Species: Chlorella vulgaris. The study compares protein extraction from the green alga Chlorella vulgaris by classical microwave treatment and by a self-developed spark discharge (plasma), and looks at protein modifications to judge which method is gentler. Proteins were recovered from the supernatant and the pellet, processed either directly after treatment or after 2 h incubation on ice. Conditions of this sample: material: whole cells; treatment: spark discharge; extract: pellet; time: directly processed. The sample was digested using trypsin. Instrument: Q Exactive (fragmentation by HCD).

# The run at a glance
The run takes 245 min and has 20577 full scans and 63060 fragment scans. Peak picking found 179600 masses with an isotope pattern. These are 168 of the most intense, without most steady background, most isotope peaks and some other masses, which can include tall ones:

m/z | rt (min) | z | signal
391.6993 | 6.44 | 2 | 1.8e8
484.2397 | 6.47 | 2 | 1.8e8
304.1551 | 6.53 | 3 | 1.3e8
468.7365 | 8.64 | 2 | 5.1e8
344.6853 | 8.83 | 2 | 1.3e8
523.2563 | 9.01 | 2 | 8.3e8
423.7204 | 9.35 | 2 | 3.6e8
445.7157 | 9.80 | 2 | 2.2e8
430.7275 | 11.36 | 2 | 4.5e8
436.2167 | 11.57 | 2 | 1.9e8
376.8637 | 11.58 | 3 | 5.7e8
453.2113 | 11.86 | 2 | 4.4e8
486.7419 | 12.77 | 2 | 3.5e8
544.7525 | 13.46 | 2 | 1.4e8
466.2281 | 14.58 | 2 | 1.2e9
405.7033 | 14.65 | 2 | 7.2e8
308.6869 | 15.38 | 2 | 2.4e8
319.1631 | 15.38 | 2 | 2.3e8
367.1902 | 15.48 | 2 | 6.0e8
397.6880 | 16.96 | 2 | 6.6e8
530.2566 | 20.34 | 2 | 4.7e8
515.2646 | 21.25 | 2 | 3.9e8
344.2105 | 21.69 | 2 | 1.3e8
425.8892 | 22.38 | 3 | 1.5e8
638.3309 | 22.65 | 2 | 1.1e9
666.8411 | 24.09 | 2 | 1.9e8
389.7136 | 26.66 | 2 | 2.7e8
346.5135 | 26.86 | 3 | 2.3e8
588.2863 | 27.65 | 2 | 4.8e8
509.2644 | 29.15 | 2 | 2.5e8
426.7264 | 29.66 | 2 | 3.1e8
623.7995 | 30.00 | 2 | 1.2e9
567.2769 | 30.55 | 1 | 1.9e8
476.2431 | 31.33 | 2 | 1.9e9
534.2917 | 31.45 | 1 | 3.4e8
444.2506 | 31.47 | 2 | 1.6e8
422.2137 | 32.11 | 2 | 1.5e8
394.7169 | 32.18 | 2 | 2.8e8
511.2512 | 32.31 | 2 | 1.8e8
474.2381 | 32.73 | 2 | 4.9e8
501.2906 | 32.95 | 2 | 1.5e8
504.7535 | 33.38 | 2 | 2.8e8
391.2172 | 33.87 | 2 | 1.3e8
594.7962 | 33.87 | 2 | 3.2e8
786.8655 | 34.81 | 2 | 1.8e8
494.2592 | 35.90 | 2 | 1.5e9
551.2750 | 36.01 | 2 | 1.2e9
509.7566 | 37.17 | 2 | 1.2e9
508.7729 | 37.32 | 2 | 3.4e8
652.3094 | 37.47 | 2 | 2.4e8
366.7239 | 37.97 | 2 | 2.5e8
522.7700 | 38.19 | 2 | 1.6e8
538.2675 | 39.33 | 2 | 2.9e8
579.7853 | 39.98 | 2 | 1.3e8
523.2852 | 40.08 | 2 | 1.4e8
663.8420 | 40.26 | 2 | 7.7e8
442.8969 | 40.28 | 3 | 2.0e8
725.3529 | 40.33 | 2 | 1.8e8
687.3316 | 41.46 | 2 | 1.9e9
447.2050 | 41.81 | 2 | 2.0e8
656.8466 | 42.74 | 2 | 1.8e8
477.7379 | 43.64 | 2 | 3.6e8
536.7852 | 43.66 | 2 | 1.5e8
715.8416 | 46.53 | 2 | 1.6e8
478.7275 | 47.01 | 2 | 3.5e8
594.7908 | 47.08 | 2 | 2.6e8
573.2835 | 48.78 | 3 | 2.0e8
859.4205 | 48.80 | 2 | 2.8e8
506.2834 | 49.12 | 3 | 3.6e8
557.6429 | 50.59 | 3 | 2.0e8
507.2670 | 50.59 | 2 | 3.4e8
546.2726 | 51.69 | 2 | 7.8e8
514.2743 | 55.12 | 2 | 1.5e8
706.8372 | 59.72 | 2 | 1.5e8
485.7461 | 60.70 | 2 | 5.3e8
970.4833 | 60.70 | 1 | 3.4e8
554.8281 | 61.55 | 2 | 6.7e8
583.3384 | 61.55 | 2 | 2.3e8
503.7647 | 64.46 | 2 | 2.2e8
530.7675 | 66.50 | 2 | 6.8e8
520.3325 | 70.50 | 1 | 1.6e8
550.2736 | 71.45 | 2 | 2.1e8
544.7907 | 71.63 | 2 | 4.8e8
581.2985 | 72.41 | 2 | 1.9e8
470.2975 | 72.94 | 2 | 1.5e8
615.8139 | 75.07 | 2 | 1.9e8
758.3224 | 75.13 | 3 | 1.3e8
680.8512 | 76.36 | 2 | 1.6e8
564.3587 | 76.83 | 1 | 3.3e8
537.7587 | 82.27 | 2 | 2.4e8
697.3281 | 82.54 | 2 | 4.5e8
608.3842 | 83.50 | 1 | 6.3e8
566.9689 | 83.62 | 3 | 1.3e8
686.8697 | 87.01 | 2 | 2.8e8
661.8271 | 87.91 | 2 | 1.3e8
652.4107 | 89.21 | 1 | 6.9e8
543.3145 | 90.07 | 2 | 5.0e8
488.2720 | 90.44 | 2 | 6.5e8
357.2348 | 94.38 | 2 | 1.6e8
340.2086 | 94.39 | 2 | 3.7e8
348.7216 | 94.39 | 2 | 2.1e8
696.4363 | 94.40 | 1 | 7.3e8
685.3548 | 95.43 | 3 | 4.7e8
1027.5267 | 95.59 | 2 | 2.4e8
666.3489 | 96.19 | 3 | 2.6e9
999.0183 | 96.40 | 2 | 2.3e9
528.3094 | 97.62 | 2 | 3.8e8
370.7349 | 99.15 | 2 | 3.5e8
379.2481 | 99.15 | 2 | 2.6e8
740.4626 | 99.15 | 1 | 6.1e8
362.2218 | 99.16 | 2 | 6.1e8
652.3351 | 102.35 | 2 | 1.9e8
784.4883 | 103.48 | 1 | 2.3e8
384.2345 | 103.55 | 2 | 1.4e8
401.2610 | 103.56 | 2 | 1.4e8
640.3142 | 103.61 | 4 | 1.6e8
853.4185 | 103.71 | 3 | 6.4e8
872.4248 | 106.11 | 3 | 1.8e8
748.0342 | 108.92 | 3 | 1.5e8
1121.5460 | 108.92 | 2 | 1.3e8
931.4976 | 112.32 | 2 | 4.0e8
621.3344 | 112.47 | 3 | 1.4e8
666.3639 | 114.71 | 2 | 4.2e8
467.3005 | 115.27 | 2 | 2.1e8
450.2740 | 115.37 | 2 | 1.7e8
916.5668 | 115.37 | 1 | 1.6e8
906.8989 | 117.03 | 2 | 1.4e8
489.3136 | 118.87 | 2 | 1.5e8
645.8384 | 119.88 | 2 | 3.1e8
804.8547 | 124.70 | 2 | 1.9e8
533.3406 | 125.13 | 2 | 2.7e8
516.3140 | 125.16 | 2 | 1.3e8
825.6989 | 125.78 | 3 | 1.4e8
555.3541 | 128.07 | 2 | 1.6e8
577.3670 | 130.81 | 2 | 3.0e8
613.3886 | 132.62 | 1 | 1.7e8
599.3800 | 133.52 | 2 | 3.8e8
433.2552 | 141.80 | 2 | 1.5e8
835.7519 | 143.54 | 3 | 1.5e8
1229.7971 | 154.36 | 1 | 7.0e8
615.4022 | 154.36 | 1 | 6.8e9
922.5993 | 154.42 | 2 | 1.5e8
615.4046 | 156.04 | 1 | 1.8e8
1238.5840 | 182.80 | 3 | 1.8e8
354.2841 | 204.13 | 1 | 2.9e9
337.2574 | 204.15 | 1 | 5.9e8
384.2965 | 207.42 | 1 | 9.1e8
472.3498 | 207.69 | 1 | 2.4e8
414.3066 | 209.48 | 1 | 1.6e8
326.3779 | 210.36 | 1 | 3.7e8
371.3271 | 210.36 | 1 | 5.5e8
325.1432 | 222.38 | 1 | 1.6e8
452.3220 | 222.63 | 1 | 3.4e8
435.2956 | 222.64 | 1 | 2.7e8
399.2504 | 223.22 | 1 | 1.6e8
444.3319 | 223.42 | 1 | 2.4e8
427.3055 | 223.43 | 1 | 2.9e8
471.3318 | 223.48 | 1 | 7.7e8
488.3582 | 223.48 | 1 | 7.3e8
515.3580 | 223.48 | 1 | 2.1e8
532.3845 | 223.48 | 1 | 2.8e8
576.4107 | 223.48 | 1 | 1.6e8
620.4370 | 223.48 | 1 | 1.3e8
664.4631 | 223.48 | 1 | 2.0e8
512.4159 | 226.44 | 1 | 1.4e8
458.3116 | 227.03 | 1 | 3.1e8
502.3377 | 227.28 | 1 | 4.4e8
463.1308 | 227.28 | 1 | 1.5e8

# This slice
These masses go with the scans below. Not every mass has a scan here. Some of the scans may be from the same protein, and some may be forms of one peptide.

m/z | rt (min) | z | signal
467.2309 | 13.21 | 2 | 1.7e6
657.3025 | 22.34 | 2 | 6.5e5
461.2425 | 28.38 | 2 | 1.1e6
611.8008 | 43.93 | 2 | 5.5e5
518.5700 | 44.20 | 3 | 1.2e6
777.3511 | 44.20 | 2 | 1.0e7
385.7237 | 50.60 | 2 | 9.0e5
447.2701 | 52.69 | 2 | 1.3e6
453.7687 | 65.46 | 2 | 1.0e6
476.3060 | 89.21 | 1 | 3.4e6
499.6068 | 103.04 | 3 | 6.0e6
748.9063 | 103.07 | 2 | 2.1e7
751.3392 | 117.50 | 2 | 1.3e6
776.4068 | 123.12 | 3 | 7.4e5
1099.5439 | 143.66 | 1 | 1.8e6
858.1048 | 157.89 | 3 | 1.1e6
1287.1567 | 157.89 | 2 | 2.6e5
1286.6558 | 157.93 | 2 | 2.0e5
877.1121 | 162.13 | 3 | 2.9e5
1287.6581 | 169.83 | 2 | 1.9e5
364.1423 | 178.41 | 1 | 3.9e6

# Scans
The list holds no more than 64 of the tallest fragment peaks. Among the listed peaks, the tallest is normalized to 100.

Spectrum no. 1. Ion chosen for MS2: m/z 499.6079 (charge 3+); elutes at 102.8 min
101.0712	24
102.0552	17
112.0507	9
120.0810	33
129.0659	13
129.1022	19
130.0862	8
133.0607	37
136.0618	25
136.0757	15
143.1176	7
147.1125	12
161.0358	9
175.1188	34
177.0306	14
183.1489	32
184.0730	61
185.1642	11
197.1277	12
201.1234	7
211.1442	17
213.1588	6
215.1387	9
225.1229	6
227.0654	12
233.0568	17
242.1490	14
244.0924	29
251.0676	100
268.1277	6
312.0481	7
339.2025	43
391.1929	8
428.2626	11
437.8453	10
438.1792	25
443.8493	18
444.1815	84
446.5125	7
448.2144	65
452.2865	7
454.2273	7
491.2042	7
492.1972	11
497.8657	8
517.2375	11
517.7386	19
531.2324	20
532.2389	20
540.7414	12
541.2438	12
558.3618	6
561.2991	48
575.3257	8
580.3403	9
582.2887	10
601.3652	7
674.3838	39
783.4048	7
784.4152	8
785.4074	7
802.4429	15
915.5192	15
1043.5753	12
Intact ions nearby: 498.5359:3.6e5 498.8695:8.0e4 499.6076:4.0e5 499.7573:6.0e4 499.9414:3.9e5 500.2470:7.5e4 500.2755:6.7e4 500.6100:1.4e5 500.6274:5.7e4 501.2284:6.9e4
Possible sequences:
  DQPIQLQLLGSER | secure, 99%
Annotated peaks:
y1: 175.1188
y3: 391.1929
y4: 448.2144
y5: 561.2991
y6: 674.3838
y7: 802.4429
y8: 915.5192
y9: 1043.5753
b2: 244.0924
b4: 454.2273
b5: 582.2887
y7-NH3: 785.4074
b2-NH3: 227.0654
QPI internal: 339.2025
PIQL internal: 452.2865
PIQLQ internal: 580.3403
imm Q: 101.0712
imm E: 102.0552

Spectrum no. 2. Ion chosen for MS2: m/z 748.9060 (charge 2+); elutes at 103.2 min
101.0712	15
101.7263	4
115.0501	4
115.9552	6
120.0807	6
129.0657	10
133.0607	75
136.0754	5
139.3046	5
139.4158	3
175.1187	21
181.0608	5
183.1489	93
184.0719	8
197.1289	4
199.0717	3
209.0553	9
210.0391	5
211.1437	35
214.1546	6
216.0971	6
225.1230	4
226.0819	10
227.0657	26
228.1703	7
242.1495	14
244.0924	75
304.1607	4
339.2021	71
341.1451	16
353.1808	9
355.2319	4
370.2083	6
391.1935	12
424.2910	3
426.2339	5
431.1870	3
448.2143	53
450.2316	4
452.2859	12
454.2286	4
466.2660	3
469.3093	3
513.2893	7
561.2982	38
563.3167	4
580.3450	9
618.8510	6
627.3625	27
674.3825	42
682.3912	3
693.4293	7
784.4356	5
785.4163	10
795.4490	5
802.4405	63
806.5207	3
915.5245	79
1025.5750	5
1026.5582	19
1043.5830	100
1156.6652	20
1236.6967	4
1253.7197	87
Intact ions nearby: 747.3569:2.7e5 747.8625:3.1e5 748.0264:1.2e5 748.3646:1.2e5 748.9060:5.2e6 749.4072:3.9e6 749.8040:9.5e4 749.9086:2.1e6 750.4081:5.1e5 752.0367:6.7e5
The same neutral mass as scan 1, in a different charge state and at about the same time. Shared peaks include that scan's y1, y3, y4, y5, y6, y7, y8 and y9.
Possible sequences:
  DQPIQLQLLGSER | secure, 99%
Annotated peaks:
y1: 175.1187
y2: 304.1607
y3: 391.1935
y4: 448.2143
y5: 561.2982
y6: 674.3825
y7: 802.4405
y8: 915.5245
y9: 1043.5830
y10: 1156.6652
y11: 1253.7197
y11++: 627.3625
b2: 244.0924
b3: 341.1451
b4: 454.2286
y4-NH3: 431.1870
y7-H2O: 784.4356
y7-NH3: 785.4163
y9-H2O: 1025.5750
y9-NH3: 1026.5582
y9-H2O++: 513.2893
y11-NH3: 1236.6967
y11-NH3++: 618.8510
y12-H2O++: 682.3912
b2-H2O: 226.0819
b2-NH3: 227.0657
a2: 216.0971
a4: 426.2339
PI-CO internal: 183.1489
PI internal: 211.1437
IQ-CO internal: 214.1546
IQ internal: 242.1495
QPI internal: 339.2021
IQL internal: 355.2319
QLQ internal: 370.2083
PIQL internal: 452.2859
PIQLQ internal: 580.3450
PIQLQL internal: 693.4293
imm Q: 101.0712

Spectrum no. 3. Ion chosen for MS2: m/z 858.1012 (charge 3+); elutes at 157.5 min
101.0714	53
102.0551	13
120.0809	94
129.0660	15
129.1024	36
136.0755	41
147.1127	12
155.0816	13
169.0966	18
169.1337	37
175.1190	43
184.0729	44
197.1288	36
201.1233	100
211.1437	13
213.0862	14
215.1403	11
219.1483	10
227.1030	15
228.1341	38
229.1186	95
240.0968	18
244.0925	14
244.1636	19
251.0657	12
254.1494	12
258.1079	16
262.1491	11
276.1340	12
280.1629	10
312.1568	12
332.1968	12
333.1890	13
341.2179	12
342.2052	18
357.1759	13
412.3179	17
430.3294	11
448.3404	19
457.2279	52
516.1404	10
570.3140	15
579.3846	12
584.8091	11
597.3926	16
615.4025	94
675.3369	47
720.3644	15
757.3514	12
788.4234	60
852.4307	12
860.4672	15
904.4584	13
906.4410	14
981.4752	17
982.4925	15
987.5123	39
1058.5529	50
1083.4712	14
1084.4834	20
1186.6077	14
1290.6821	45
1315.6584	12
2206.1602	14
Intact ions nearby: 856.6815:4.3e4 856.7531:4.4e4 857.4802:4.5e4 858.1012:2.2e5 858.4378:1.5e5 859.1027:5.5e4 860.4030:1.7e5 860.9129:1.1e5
Possible sequences:
  DLLDINGQIFQEQAQALNEVASR | secure, 99%
Annotated peaks:
y1: 175.1190
y2: 262.1491
y3: 333.1890
y6: 675.3369
y7: 788.4234
y9: 987.5123
y10: 1058.5529
y11: 1186.6077
y12: 1315.6584
y15++: 852.4307
b2: 229.1186
b3: 342.2052
b4: 457.2279
b5: 570.3140
y11-H2O++: 584.8091
a2: 201.1233
IN internal: 228.1341
QE-H2O internal: 240.0968
NE internal: 244.0925
QE internal: 258.1079
FQ internal: 276.1340
LNE internal: 357.1759
imm Q: 101.0714
imm E: 102.0551
imm F: 120.0809

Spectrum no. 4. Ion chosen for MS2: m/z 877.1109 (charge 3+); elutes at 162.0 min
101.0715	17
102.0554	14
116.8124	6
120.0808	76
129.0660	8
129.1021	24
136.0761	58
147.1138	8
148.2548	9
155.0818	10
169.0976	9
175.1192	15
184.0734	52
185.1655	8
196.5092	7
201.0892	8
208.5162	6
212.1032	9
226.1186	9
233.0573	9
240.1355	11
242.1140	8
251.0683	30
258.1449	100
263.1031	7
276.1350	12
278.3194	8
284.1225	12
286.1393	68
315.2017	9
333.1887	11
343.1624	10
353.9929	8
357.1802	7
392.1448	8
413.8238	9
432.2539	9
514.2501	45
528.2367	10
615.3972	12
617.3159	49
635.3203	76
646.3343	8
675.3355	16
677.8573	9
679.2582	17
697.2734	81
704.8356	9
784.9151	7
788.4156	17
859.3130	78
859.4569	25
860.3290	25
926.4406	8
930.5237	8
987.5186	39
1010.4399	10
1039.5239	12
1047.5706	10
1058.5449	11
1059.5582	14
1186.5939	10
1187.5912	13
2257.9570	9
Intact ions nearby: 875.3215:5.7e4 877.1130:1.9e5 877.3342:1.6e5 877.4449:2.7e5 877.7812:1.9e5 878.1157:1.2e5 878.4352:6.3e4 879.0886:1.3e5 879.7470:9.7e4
Relative to scan 3, the neutral mass is about 57.03 Da heavier. Shared peaks include scan 3's y1, y3, y6, y7, y9 and y10. Moved by the same mass: scan 3's b2 to 286.1393, b4 to 514.2501.
Possible sequences:
  (cam)-DLLDINGQIFQEQAQALNEVASR | favoured, 65%
  D(cam)LLDINGQIFQEQAQALNEVASR | outside chance, 5%
Annotated peaks, assuming the first:
y1: 175.1192
y3: 333.1887
y4: 432.2539
y6: 675.3355
y7: 788.4156
y8: 859.4569
y9: 987.5186
y10: 1058.5449
b2: 286.1393
b4: 514.2501
b8: 926.4406
b9: 1039.5239
b10: 1186.5939
a2: 258.1449
imm Q: 101.0715
imm E: 102.0554
imm F: 120.0808
b10 isotope: 1187.5912

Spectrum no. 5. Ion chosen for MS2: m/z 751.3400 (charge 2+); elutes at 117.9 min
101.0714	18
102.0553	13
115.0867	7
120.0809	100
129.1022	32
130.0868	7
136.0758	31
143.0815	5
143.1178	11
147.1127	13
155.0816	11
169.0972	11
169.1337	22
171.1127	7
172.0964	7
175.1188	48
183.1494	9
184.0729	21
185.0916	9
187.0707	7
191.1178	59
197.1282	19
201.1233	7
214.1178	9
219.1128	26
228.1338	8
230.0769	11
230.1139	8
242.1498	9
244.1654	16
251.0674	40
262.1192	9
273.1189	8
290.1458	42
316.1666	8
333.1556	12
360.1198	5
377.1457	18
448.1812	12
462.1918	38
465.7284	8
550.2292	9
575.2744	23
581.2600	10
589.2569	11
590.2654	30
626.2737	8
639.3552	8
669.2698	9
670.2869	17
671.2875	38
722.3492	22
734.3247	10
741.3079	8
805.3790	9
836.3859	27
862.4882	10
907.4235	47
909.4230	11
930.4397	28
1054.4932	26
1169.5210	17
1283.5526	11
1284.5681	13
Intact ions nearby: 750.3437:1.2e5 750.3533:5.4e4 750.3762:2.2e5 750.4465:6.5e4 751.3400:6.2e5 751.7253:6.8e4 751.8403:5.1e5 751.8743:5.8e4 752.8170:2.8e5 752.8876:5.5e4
Possible sequences:
  AFNDFANFIGDDR | secure, 99%
Annotated peaks:
y1: 175.1188
y2: 290.1458
y4: 462.1918
y5: 575.2744
y6: 722.3492
y7: 836.3859
y8: 907.4235
y9: 1054.4932
y10: 1169.5210
y11: 1283.5526
b2: 219.1128
b3: 333.1556
b4: 448.1812
y2-NH3: 273.1189
a2: 191.1178
IG-CO internal: 143.1178
IG internal: 171.1127
ND internal: 230.0769
FN internal: 262.1192
FND internal: 377.1457
imm F: 120.0809

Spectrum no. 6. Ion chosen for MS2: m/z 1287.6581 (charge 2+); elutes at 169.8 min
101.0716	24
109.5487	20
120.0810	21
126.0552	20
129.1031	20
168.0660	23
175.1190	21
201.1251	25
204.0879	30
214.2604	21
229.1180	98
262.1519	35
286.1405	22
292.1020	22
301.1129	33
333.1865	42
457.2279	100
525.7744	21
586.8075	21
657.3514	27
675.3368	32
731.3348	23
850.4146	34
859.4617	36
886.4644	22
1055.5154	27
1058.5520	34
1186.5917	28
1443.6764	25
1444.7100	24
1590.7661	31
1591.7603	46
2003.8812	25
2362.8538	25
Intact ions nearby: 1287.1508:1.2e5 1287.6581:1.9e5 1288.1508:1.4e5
Possible sequences:
  DLLDINGQIFQEQAQALNEVASR as its M+2 isotope | favoured, 65%
  DLLDINGQIFQ(deam)EQAQALNEVASR as its M+1 isotope | outside chance, 10%
  DLLDINGQIFQEQ(deam)AQALNEVASR as its M+1 isotope | outside chance, 10%
Annotated peaks, assuming the first:
y1: 175.1190
y2: 262.1519
y3: 333.1865
y6: 675.3368
y8: 859.4617
y10: 1058.5520
y14: 1590.7661
b2: 229.1180
b4: 457.2279
a2: 201.1251
imm Q: 101.0716
imm F: 120.0810
y14 isotope: 1591.7603

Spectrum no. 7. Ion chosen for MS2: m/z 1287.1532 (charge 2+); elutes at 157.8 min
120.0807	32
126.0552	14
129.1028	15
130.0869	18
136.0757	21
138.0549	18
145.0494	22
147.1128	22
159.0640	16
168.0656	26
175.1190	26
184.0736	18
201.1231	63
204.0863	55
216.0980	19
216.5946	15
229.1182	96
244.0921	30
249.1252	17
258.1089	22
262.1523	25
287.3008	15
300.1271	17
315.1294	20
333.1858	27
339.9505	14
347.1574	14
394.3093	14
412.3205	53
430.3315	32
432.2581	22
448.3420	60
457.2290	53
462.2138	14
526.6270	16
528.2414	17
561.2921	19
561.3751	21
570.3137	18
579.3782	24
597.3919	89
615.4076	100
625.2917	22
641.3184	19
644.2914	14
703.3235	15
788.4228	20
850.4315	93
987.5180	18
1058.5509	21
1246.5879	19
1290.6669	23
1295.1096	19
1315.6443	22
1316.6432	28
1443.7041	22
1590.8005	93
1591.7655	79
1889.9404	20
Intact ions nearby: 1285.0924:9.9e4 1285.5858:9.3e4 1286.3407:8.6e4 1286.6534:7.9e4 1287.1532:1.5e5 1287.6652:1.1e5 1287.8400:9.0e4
Possible sequences:
  DLLDINGQIFQEQAQALNEVASR as its M+1 isotope | favoured, 80%
  DLLDIN(deam)GQIFQEQAQALNEVASR | outside chance, 10%
Annotated peaks, assuming the first:
y1: 175.1190
y2: 262.1523
y3: 333.1858
y4: 432.2581
y5: 561.2921
y7: 788.4228
y9: 987.5180
y10: 1058.5509
y12: 1315.6443
y13: 1443.7041
y14: 1590.8005
b2: 229.1182
b4: 457.2290
b5: 570.3137
a2: 201.1231
NGQ internal: 300.1271
imm F: 120.0807
y12 isotope: 1316.6432

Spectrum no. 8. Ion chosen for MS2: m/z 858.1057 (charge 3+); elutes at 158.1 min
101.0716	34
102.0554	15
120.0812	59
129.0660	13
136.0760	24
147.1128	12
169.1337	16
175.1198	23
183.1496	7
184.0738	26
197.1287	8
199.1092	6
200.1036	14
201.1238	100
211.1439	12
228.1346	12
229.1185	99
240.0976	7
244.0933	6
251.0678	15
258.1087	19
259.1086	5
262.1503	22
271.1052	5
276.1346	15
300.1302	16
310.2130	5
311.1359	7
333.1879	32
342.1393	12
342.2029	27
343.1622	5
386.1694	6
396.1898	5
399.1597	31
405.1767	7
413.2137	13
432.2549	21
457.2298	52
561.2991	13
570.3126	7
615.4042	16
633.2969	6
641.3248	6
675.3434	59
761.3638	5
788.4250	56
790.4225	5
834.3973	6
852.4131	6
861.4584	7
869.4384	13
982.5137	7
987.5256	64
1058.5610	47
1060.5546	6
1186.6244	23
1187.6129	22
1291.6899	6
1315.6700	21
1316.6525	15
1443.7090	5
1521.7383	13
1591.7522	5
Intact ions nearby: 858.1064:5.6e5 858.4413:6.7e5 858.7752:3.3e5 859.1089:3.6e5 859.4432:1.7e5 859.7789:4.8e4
Same precursor as scan 3. Shared peaks include that scan's y2, y3, y6, y7, y9, y10, y11 and y12.
Possible sequences:
  DLLDINGQIFQEQAQALNEVASR | secure, 99%
Annotated peaks:
y1: 175.1198
y2: 262.1503
y3: 333.1879
y4: 432.2549
y5: 561.2991
y6: 675.3434
y7: 788.4250
y9: 987.5256
y10: 1058.5610
y11: 1186.6244
y12: 1315.6700
y13: 1443.7090
b2: 229.1185
b3: 342.2029
b4: 457.2298
b5: 570.3126
b8: 869.4384
b9: 982.5137
a2: 201.1238
QA internal: 200.1036
IN internal: 228.1346
QE-H2O internal: 240.0976
NE internal: 244.0933
QE internal: 258.1087
FQ internal: 276.1346
NGQ internal: 300.1302
DIN internal: 343.1622
QEQ internal: 386.1694
FQE internal: 405.1767
INGQ internal: 413.2137
imm Q: 101.0716
imm E: 102.0554
imm F: 120.0812

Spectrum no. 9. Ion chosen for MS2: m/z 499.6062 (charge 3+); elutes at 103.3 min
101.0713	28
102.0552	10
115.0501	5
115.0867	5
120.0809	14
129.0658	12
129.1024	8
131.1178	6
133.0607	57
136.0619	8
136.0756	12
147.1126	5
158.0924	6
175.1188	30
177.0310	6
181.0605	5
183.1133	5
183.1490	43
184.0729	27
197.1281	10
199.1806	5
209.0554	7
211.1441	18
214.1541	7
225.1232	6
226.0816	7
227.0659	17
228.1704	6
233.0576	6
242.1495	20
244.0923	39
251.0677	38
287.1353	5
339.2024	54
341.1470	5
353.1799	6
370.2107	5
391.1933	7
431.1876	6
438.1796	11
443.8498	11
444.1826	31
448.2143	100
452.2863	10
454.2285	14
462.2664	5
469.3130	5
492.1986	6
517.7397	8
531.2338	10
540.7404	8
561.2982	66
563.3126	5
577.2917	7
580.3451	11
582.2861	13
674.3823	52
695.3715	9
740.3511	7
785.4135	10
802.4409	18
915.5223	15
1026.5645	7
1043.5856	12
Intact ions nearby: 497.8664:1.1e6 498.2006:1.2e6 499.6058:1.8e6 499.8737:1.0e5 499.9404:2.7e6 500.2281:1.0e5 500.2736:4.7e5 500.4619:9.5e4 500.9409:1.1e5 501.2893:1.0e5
Same neutral mass as scan 2, in a different charge state and at about the same time. Shared peaks include scan 2's y1, y3, y4, y5, y6, y7, y8 and y9.
Possible sequences:
  DQPIQLQLLGSER | secure, 99%
Annotated peaks:
y1: 175.1188
y3: 391.1933
y4: 448.2143
y5: 561.2982
y6: 674.3823
y7: 802.4409
y8: 915.5223
y9: 1043.5856
b2: 244.0923
b3: 341.1470
b4: 454.2285
b5: 582.2861
b6: 695.3715
y1-NH3: 158.0924
y2-NH3: 287.1353
y4-NH3: 431.1876
y7-NH3: 785.4135
y9-NH3: 1026.5645
b2-H2O: 226.0816
b2-NH3: 227.0659
PI-CO internal: 183.1490
PI internal: 211.1441
IQ-CO internal: 214.1541
IQ internal: 242.1495
QPI internal: 339.2024
QLQ internal: 370.2107
PIQL internal: 452.2863
PIQLQ internal: 580.3451
imm Q: 101.0713
imm E: 102.0552

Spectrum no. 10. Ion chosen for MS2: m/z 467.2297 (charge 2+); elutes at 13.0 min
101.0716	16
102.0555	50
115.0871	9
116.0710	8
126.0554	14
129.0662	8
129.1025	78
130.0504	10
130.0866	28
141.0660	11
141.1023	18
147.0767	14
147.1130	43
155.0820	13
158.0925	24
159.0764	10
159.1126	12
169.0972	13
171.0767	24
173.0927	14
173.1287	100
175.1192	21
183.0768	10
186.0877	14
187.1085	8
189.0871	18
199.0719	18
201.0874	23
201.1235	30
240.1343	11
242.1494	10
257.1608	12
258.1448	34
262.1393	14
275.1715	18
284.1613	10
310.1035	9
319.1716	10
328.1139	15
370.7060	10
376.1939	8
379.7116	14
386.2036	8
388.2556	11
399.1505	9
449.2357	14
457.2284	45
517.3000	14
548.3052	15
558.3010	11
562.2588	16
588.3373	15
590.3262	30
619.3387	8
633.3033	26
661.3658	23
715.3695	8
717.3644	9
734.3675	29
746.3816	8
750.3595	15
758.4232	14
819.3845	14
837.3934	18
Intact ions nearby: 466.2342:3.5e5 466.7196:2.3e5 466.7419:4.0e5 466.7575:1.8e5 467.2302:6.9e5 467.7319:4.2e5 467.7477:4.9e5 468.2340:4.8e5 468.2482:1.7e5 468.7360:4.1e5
Possible sequences:
  ESEAELQK | secure, 99%
Annotated peaks:
y1: 147.1130
y2: 275.1715
y3: 388.2556
y4: 517.3000
y5: 588.3373
y1-H2O: 129.1025
y1-NH3: 130.0866
y2-H2O: 257.1608
y2-NH3: 258.1448
b2-H2O: 199.0719
b3-H2O: 328.1139
b4-H2O: 399.1505
a1: 102.0555
a2: 189.0871
imm Q: 101.0716

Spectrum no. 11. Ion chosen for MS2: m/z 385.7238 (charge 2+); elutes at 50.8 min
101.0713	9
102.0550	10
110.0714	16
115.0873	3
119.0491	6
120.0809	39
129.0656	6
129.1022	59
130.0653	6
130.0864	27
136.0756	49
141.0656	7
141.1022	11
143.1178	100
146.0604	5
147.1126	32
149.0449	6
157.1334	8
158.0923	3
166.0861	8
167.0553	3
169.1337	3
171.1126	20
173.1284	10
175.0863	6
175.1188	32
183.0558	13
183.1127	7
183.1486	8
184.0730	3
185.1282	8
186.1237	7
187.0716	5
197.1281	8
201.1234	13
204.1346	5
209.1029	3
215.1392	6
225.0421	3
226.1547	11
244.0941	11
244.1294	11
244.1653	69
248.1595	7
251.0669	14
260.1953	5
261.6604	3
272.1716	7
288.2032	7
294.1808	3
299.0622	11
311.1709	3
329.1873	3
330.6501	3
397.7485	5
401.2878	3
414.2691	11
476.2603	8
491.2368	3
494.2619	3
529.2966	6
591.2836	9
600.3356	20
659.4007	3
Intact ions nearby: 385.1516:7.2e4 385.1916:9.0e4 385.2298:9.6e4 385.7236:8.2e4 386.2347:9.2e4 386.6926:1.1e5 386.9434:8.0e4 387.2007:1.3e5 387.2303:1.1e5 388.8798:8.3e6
Possible sequences:
  GLADGLPK | secure, 98%
Annotated peaks:
y1: 147.1126
y2: 244.1653
y4: 414.2691
y5: 529.2966
y6: 600.3356
b2: 171.1126
y1-H2O: 129.1022
y1-NH3: 130.0864
y2-H2O: 226.1547
a2: 143.1178
ADG internal: 244.0941

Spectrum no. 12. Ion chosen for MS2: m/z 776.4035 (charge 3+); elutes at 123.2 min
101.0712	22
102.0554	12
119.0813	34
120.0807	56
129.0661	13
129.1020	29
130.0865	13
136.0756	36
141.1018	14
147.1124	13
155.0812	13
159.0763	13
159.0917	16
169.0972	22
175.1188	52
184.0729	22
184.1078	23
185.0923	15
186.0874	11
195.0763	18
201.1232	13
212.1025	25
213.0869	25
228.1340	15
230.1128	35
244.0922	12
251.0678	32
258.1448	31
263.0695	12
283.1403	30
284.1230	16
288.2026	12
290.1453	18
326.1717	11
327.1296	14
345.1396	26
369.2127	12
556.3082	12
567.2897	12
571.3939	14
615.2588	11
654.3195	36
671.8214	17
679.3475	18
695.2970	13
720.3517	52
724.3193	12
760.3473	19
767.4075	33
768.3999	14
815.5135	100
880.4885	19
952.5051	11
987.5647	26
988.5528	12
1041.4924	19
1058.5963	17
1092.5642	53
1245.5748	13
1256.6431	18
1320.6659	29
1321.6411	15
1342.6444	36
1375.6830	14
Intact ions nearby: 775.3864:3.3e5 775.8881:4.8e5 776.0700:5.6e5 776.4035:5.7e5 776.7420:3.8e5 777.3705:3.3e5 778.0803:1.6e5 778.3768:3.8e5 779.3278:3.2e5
Possible sequences:
  SGLVQAPEGLPAN(deam)PDILSSSAFR | favoured, 75%
  SGLVQAPEGLPANPDILSSSAFR as its M+1 isotope | outside chance, 15%
Annotated peaks, assuming the first:
y1: 175.1188
y5: 567.2897
y6: 654.3195
y7: 767.4075
y8: 880.4885
y10: 1092.5642
y13: 1375.6830
b3: 258.1448
b6: 556.3082
b10: 952.5051
PEG internal: 284.1230
PDI internal: 326.1717
imm Q: 101.0712
imm E: 102.0554
imm F: 120.0807

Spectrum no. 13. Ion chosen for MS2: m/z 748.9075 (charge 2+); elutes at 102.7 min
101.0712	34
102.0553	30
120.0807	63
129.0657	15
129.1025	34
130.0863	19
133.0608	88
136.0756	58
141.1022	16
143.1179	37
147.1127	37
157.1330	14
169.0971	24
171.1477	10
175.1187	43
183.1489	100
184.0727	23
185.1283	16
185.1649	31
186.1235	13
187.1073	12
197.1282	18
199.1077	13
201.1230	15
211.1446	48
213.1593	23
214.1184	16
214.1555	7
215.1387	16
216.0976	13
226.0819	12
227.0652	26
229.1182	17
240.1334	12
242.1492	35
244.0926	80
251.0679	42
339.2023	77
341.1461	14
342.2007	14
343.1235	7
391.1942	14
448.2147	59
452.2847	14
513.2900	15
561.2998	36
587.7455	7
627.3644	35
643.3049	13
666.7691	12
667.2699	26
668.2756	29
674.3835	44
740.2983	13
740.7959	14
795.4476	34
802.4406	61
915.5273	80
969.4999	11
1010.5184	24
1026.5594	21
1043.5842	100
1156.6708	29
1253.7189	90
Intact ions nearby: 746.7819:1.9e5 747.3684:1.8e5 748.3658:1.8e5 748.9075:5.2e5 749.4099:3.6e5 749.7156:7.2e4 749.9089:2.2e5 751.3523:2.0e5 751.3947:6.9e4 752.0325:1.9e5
The same neutral mass as scan 1, in a different charge state and at about the same time. Shared peaks include that scan's y1, y3, y4, y5, y6, y7, y8 and y9.
Possible sequences:
  DQPIQLQLLGSER | secure, 99%
Annotated peaks:
y1: 175.1187
y3: 391.1942
y4: 448.2147
y5: 561.2998
y6: 674.3835
y7: 802.4406
y8: 915.5273
y9: 1043.5842
y10: 1156.6708
y11: 1253.7189
y11++: 627.3644
b2: 244.0926
b3: 341.1461
y9-NH3: 1026.5594
y9-H2O++: 513.2900
b2-H2O: 226.0819
b2-NH3: 227.0652
a2: 216.0976
QPI internal: 339.2023
PIQL internal: 452.2847
imm Q: 101.0712
imm E: 102.0553

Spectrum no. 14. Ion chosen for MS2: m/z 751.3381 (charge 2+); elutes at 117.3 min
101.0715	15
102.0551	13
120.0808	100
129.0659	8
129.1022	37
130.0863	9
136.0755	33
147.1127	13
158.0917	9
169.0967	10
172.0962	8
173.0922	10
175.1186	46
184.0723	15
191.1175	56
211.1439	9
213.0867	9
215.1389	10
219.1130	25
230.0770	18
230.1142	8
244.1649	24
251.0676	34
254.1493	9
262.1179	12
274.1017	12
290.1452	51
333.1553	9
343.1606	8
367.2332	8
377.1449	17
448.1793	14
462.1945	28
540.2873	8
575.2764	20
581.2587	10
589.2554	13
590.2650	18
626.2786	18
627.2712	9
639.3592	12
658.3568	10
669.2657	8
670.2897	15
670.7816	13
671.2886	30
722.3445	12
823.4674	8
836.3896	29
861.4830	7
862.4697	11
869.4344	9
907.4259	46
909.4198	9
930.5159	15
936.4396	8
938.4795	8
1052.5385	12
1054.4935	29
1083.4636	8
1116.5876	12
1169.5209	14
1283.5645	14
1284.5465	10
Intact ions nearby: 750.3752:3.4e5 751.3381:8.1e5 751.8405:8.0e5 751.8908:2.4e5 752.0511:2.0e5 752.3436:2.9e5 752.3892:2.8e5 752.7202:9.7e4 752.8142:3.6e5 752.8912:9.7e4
Same precursor as scan 5. Recurring here: that scan's y4, y5, y6, y7, y8, y9, y10 and y11.
Possible sequences:
  AFNDFANFIGDDR | secure, 99%
Annotated peaks:
y1: 175.1186
y2: 290.1452
y4: 462.1945
y5: 575.2764
y6: 722.3445
y7: 836.3896
y8: 907.4259
y9: 1054.4935
y10: 1169.5209
y11: 1283.5645
b2: 219.1130
b3: 333.1553
b4: 448.1793
y1-NH3: 158.0917
a2: 191.1175
ND internal: 230.0770
FN internal: 262.1179
FND internal: 377.1449
imm F: 120.0808

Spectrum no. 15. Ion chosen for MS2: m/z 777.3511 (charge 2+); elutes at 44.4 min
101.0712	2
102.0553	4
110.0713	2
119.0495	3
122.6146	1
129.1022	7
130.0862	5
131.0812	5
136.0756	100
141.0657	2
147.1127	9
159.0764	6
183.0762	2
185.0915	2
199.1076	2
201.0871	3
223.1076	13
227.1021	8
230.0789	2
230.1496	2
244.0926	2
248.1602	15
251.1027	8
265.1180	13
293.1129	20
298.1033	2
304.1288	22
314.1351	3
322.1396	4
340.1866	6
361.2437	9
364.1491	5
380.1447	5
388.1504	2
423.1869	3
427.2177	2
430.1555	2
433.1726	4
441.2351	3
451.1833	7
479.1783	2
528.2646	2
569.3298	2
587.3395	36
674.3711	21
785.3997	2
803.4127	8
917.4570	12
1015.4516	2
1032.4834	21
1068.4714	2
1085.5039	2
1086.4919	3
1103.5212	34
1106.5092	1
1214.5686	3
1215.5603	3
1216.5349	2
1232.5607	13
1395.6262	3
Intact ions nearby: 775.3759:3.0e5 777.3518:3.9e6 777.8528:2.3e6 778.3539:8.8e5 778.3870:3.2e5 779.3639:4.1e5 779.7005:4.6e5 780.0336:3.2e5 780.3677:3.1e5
Possible sequences:
  ASYEADNESPELTK | secure, 99%
Annotated peaks:
y1: 147.1127
y2: 248.1602
y3: 361.2437
y5: 587.3395
y6: 674.3711
y7: 803.4127
y8: 917.4570
y9: 1032.4834
y10: 1103.5212
y11: 1232.5607
y12: 1395.6262
b2: 159.0764
b3: 322.1396
b4: 451.1833
y1-H2O: 129.1022
y1-NH3: 130.0862
y2-H2O: 230.1496
y5-H2O: 569.3298
y7-H2O: 785.3997
y9-NH3: 1015.4516
y10-H2O: 1085.5039
y10-NH3: 1086.4919
b2-H2O: 141.0657
b3-H2O: 304.1288
b4-H2O: 433.1726
a2: 131.0812
a4: 423.1869
EA-H2O internal: 183.0762
SP internal: 185.0915
PE-CO internal: 199.1076
EA internal: 201.0871
SY-CO internal: 223.1076
PE internal: 227.1021
DN internal: 230.0789
NE internal: 244.0926
SY internal: 251.1027
YE-CO internal: 265.1180
YE internal: 293.1129
ESP internal: 314.1351
PEL internal: 340.1866
YEA internal: 364.1491
SYE internal: 380.1447
SPEL internal: 427.2177
EADN internal: 430.1555
PELT internal: 441.2351
YEAD internal: 479.1783
imm E: 102.0553
imm Y: 136.0756

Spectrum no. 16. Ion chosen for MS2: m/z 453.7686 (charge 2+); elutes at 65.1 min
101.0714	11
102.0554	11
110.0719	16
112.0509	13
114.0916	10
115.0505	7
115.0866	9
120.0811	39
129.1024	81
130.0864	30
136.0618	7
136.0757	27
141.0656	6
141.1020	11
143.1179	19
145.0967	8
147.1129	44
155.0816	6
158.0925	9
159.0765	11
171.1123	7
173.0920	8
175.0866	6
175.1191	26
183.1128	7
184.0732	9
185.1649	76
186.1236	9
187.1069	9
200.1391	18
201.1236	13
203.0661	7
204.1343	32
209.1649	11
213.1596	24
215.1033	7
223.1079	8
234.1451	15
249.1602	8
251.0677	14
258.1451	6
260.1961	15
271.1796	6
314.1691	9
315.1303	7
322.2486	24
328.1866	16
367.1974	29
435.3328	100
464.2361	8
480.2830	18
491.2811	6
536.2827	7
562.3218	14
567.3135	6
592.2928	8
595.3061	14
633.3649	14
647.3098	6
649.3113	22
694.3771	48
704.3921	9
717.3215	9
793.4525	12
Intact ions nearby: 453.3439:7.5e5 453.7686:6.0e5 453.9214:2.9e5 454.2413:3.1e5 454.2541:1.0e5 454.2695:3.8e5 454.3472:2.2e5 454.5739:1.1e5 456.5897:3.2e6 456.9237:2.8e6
Possible sequences:
  IVVDLYGK | secure, 99%
Annotated peaks:
y1: 147.1129
y2: 204.1343
y3: 367.1974
y4: 480.2830
y5: 595.3061
y6: 694.3771
y7: 793.4525
b2: 213.1596
y1-H2O: 129.1024
y1-NH3: 130.0864
y2-H2O: 186.1236
y2-NH3: 187.1069
a2: 185.1649
VVD internal: 314.1691
VDL internal: 328.1866
imm Y: 136.0757

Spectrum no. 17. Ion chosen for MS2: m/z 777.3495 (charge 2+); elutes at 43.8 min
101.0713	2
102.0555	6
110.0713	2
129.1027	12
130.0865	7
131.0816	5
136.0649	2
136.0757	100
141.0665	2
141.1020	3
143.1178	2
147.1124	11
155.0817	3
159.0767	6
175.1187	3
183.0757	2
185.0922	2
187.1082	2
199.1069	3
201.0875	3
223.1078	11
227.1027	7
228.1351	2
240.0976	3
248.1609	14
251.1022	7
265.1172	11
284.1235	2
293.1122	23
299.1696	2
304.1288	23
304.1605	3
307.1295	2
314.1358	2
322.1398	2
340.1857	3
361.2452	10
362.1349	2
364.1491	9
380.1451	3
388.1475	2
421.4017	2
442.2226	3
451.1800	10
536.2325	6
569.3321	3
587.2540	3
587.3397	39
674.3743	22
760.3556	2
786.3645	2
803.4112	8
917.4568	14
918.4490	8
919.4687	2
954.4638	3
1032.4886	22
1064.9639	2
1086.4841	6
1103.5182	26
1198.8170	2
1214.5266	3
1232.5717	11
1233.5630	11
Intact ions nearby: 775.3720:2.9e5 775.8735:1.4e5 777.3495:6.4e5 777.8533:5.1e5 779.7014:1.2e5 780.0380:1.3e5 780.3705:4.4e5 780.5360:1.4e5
Same precursor as scan 15. Recurring here: scan 15's y3, y5, y6, y7, y8, y9, y10 and y11.
Possible sequences:
  ASYEADNESPELTK | secure, 99%
Annotated peaks:
y1: 147.1124
y2: 248.1609
y3: 361.2452
y5: 587.3397
y6: 674.3743
y7: 803.4112
y8: 917.4568
y9: 1032.4886
y10: 1103.5182
y11: 1232.5717
b2: 159.0767
b3: 322.1398
b4: 451.1800
y1-H2O: 129.1027
y1-NH3: 130.0865
y5-H2O: 569.3321
y10-NH3: 1086.4841
b2-H2O: 141.0665
b3-H2O: 304.1288
a2: 131.0816
EA-H2O internal: 183.0757
SP internal: 185.0922
PE-CO internal: 199.1069
EA internal: 201.0875
SY-CO internal: 223.1078
PE internal: 227.1027
SY internal: 251.1022
YE-CO internal: 265.1172
YE internal: 293.1122
ESP internal: 314.1358
PEL internal: 340.1857
SYE-H2O internal: 362.1349
YEA internal: 364.1491
SYE internal: 380.1451
imm E: 102.0555
imm Y: 136.0757

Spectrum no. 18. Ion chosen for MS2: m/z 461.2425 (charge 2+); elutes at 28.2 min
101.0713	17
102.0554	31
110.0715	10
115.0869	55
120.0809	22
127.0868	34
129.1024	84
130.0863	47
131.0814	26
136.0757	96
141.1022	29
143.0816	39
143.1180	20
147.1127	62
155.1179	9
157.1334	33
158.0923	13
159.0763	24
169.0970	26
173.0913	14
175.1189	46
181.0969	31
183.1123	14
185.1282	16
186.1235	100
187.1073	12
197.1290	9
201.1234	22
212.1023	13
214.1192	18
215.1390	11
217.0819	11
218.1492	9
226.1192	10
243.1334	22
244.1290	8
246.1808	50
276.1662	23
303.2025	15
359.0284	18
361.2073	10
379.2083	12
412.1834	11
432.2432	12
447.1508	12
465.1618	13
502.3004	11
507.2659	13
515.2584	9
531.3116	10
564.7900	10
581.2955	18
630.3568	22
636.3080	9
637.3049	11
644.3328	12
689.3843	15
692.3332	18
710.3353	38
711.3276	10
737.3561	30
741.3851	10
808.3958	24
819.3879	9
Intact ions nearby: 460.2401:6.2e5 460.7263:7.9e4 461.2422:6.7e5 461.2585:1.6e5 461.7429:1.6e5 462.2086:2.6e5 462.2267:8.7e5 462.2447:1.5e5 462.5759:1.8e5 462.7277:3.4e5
Possible sequences:
  IATEQGFR | probable, 90%
Annotated peaks:
y1: 175.1189
y3: 379.2083
y4: 507.2659
y5: 636.3080
y6: 737.3561
y7: 808.3958
b2: 185.1282
y1-NH3: 158.0923
a2: 157.1334
imm Q: 101.0713
imm E: 102.0554
imm F: 120.0809

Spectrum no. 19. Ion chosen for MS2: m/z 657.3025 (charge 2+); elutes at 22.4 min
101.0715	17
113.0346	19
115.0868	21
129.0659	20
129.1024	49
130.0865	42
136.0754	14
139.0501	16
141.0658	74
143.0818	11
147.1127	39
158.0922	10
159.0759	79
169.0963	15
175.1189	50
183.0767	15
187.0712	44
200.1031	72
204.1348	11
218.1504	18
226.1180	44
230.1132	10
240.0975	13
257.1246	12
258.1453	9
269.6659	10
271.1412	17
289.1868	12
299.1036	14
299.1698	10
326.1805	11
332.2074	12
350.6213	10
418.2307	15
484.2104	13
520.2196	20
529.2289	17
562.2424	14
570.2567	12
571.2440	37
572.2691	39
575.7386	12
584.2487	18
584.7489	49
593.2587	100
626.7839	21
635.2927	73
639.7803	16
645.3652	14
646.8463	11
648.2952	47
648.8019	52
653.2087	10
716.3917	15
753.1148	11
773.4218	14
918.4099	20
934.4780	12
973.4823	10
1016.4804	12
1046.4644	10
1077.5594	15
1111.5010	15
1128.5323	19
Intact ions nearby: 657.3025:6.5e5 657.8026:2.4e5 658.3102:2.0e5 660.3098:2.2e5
Possible sequences: no peptide assigned

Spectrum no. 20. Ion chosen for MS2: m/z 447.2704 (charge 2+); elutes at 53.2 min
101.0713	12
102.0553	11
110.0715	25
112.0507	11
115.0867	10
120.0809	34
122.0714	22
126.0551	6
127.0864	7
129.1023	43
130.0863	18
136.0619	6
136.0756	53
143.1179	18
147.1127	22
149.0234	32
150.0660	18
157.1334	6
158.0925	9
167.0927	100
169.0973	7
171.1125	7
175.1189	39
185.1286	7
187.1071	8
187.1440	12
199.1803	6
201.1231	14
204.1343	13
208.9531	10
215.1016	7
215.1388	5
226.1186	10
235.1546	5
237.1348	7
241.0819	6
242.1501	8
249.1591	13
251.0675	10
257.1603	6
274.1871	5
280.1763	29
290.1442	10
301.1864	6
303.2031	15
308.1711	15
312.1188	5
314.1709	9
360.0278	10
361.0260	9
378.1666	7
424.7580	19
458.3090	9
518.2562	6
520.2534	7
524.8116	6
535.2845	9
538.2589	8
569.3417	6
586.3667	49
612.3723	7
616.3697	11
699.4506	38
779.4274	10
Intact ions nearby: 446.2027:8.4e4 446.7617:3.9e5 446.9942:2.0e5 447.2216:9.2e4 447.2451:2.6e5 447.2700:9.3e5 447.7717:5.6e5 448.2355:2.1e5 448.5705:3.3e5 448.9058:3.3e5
Possible sequences: no confident match

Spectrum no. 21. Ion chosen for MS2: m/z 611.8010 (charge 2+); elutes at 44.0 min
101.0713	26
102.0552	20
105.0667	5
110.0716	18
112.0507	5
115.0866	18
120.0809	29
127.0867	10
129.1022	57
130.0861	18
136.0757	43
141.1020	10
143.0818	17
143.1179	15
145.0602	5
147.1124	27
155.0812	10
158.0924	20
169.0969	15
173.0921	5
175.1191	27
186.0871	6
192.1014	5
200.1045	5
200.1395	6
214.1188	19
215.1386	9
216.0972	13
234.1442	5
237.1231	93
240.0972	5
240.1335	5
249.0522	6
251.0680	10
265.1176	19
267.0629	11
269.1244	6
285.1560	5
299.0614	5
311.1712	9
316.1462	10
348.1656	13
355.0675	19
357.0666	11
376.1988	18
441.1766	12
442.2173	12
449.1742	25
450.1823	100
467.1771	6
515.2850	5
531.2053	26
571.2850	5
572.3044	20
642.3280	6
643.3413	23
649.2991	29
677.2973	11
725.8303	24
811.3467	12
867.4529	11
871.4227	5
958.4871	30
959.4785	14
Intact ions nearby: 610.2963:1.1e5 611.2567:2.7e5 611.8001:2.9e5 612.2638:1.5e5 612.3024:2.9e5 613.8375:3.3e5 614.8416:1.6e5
Possible sequences:
  TYSDLAGPEAAK | secure, 99%
Annotated peaks:
y1: 147.1124
y5: 515.2850
y6: 572.3044
y7: 643.3413
y10: 958.4871
b2: 265.1176
b4: 467.1771
y1-H2O: 129.1022
y1-NH3: 130.0861
y2-H2O: 200.1395
b4-H2O: 449.1742
a2: 237.1231
imm E: 102.0552
imm Y: 136.0757

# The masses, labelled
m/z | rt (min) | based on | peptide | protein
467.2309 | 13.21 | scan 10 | ESEAELQK | malate dehydrogenase (NADP(+)) (A0A9D4TMM8)
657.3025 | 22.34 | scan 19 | no label | -
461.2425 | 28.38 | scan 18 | IATEQGFR | Uncharacterized protein (A0A9D4TN15)
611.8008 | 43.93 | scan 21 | TYSDLAGPEAAK | Uncharacterized protein (A0A9D4TN15)
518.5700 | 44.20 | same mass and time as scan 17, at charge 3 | ASYEADNESPELTK | malate dehydrogenase (NADP(+)) (A0A9D4TMM8)
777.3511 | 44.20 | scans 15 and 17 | ASYEADNESPELTK | malate dehydrogenase (NADP(+)) (A0A9D4TMM8)
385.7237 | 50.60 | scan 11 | GLADGLPK | Uncharacterized protein (A0A9D4TN15)
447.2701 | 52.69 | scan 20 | no label | -
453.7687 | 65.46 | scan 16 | IVVDLYGK | PPIase cyclophilin-type domain-containing protein (A0A9D4TW85)
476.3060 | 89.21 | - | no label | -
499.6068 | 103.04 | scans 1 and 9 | DQPIQLQLLGSER | malate dehydrogenase (NADP(+)) (A0A9D4TMM8)
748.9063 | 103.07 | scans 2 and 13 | DQPIQLQLLGSER | malate dehydrogenase (NADP(+)) (A0A9D4TMM8)
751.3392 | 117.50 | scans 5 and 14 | AFNDFANFIGDDR | PPIase cyclophilin-type domain-containing protein (A0A9D4TW85)
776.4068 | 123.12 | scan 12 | SGLVQAPEGLPAN(deam)PDILSSSAFR (uncertain) | PPIase cyclophilin-type domain-containing protein (A0A9D4TW85)
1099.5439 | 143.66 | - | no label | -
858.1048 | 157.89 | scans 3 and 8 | DLLDINGQIFQEQAQALNEVASR | malate dehydrogenase (NADP(+)) (A0A9D4TMM8)
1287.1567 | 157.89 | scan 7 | DLLDINGQIFQEQAQALNEVASR as its M+1 isotope (uncertain) | malate dehydrogenase (NADP(+)) (A0A9D4TMM8)
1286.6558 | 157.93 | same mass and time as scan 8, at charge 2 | DLLDINGQIFQEQAQALNEVASR | malate dehydrogenase (NADP(+)) (A0A9D4TMM8)
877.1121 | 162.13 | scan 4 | (cam)-DLLDINGQIFQEQAQALNEVASR (uncertain) | malate dehydrogenase (NADP(+)) (A0A9D4TMM8), if the peptide is right
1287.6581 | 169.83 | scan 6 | DLLDINGQIFQEQAQALNEVASR as its M+2 isotope (uncertain) | malate dehydrogenase (NADP(+)) (A0A9D4TMM8)
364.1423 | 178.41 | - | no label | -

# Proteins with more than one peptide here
- Scans 1, 2, 3, 6, 7, 8, 9, 10, 13, 15 and 17: 4 peptides of malate dehydrogenase (NADP(+)) (D9Q98_005791, A0A9D4TMM8). These scans cover residues 70-83, 117-129, 184-206 and 396-403 of its 432 residues. Scan 4 may belong here too.
- Scans 5, 12, 14 and 16: 3 peptides of PPIase cyclophilin-type domain-containing protein (D9Q98_002281, A0A9D4TW85). These scans cover residues 133-140, 182-204 and 283-295 of its 321 residues.
- Scans 11, 18 and 21: 3 peptides of Uncharacterized protein (D9Q98_004864, A0A9D4TN15). These scans cover residues 108-115, 145-156 and 197-204 of its 365 residues.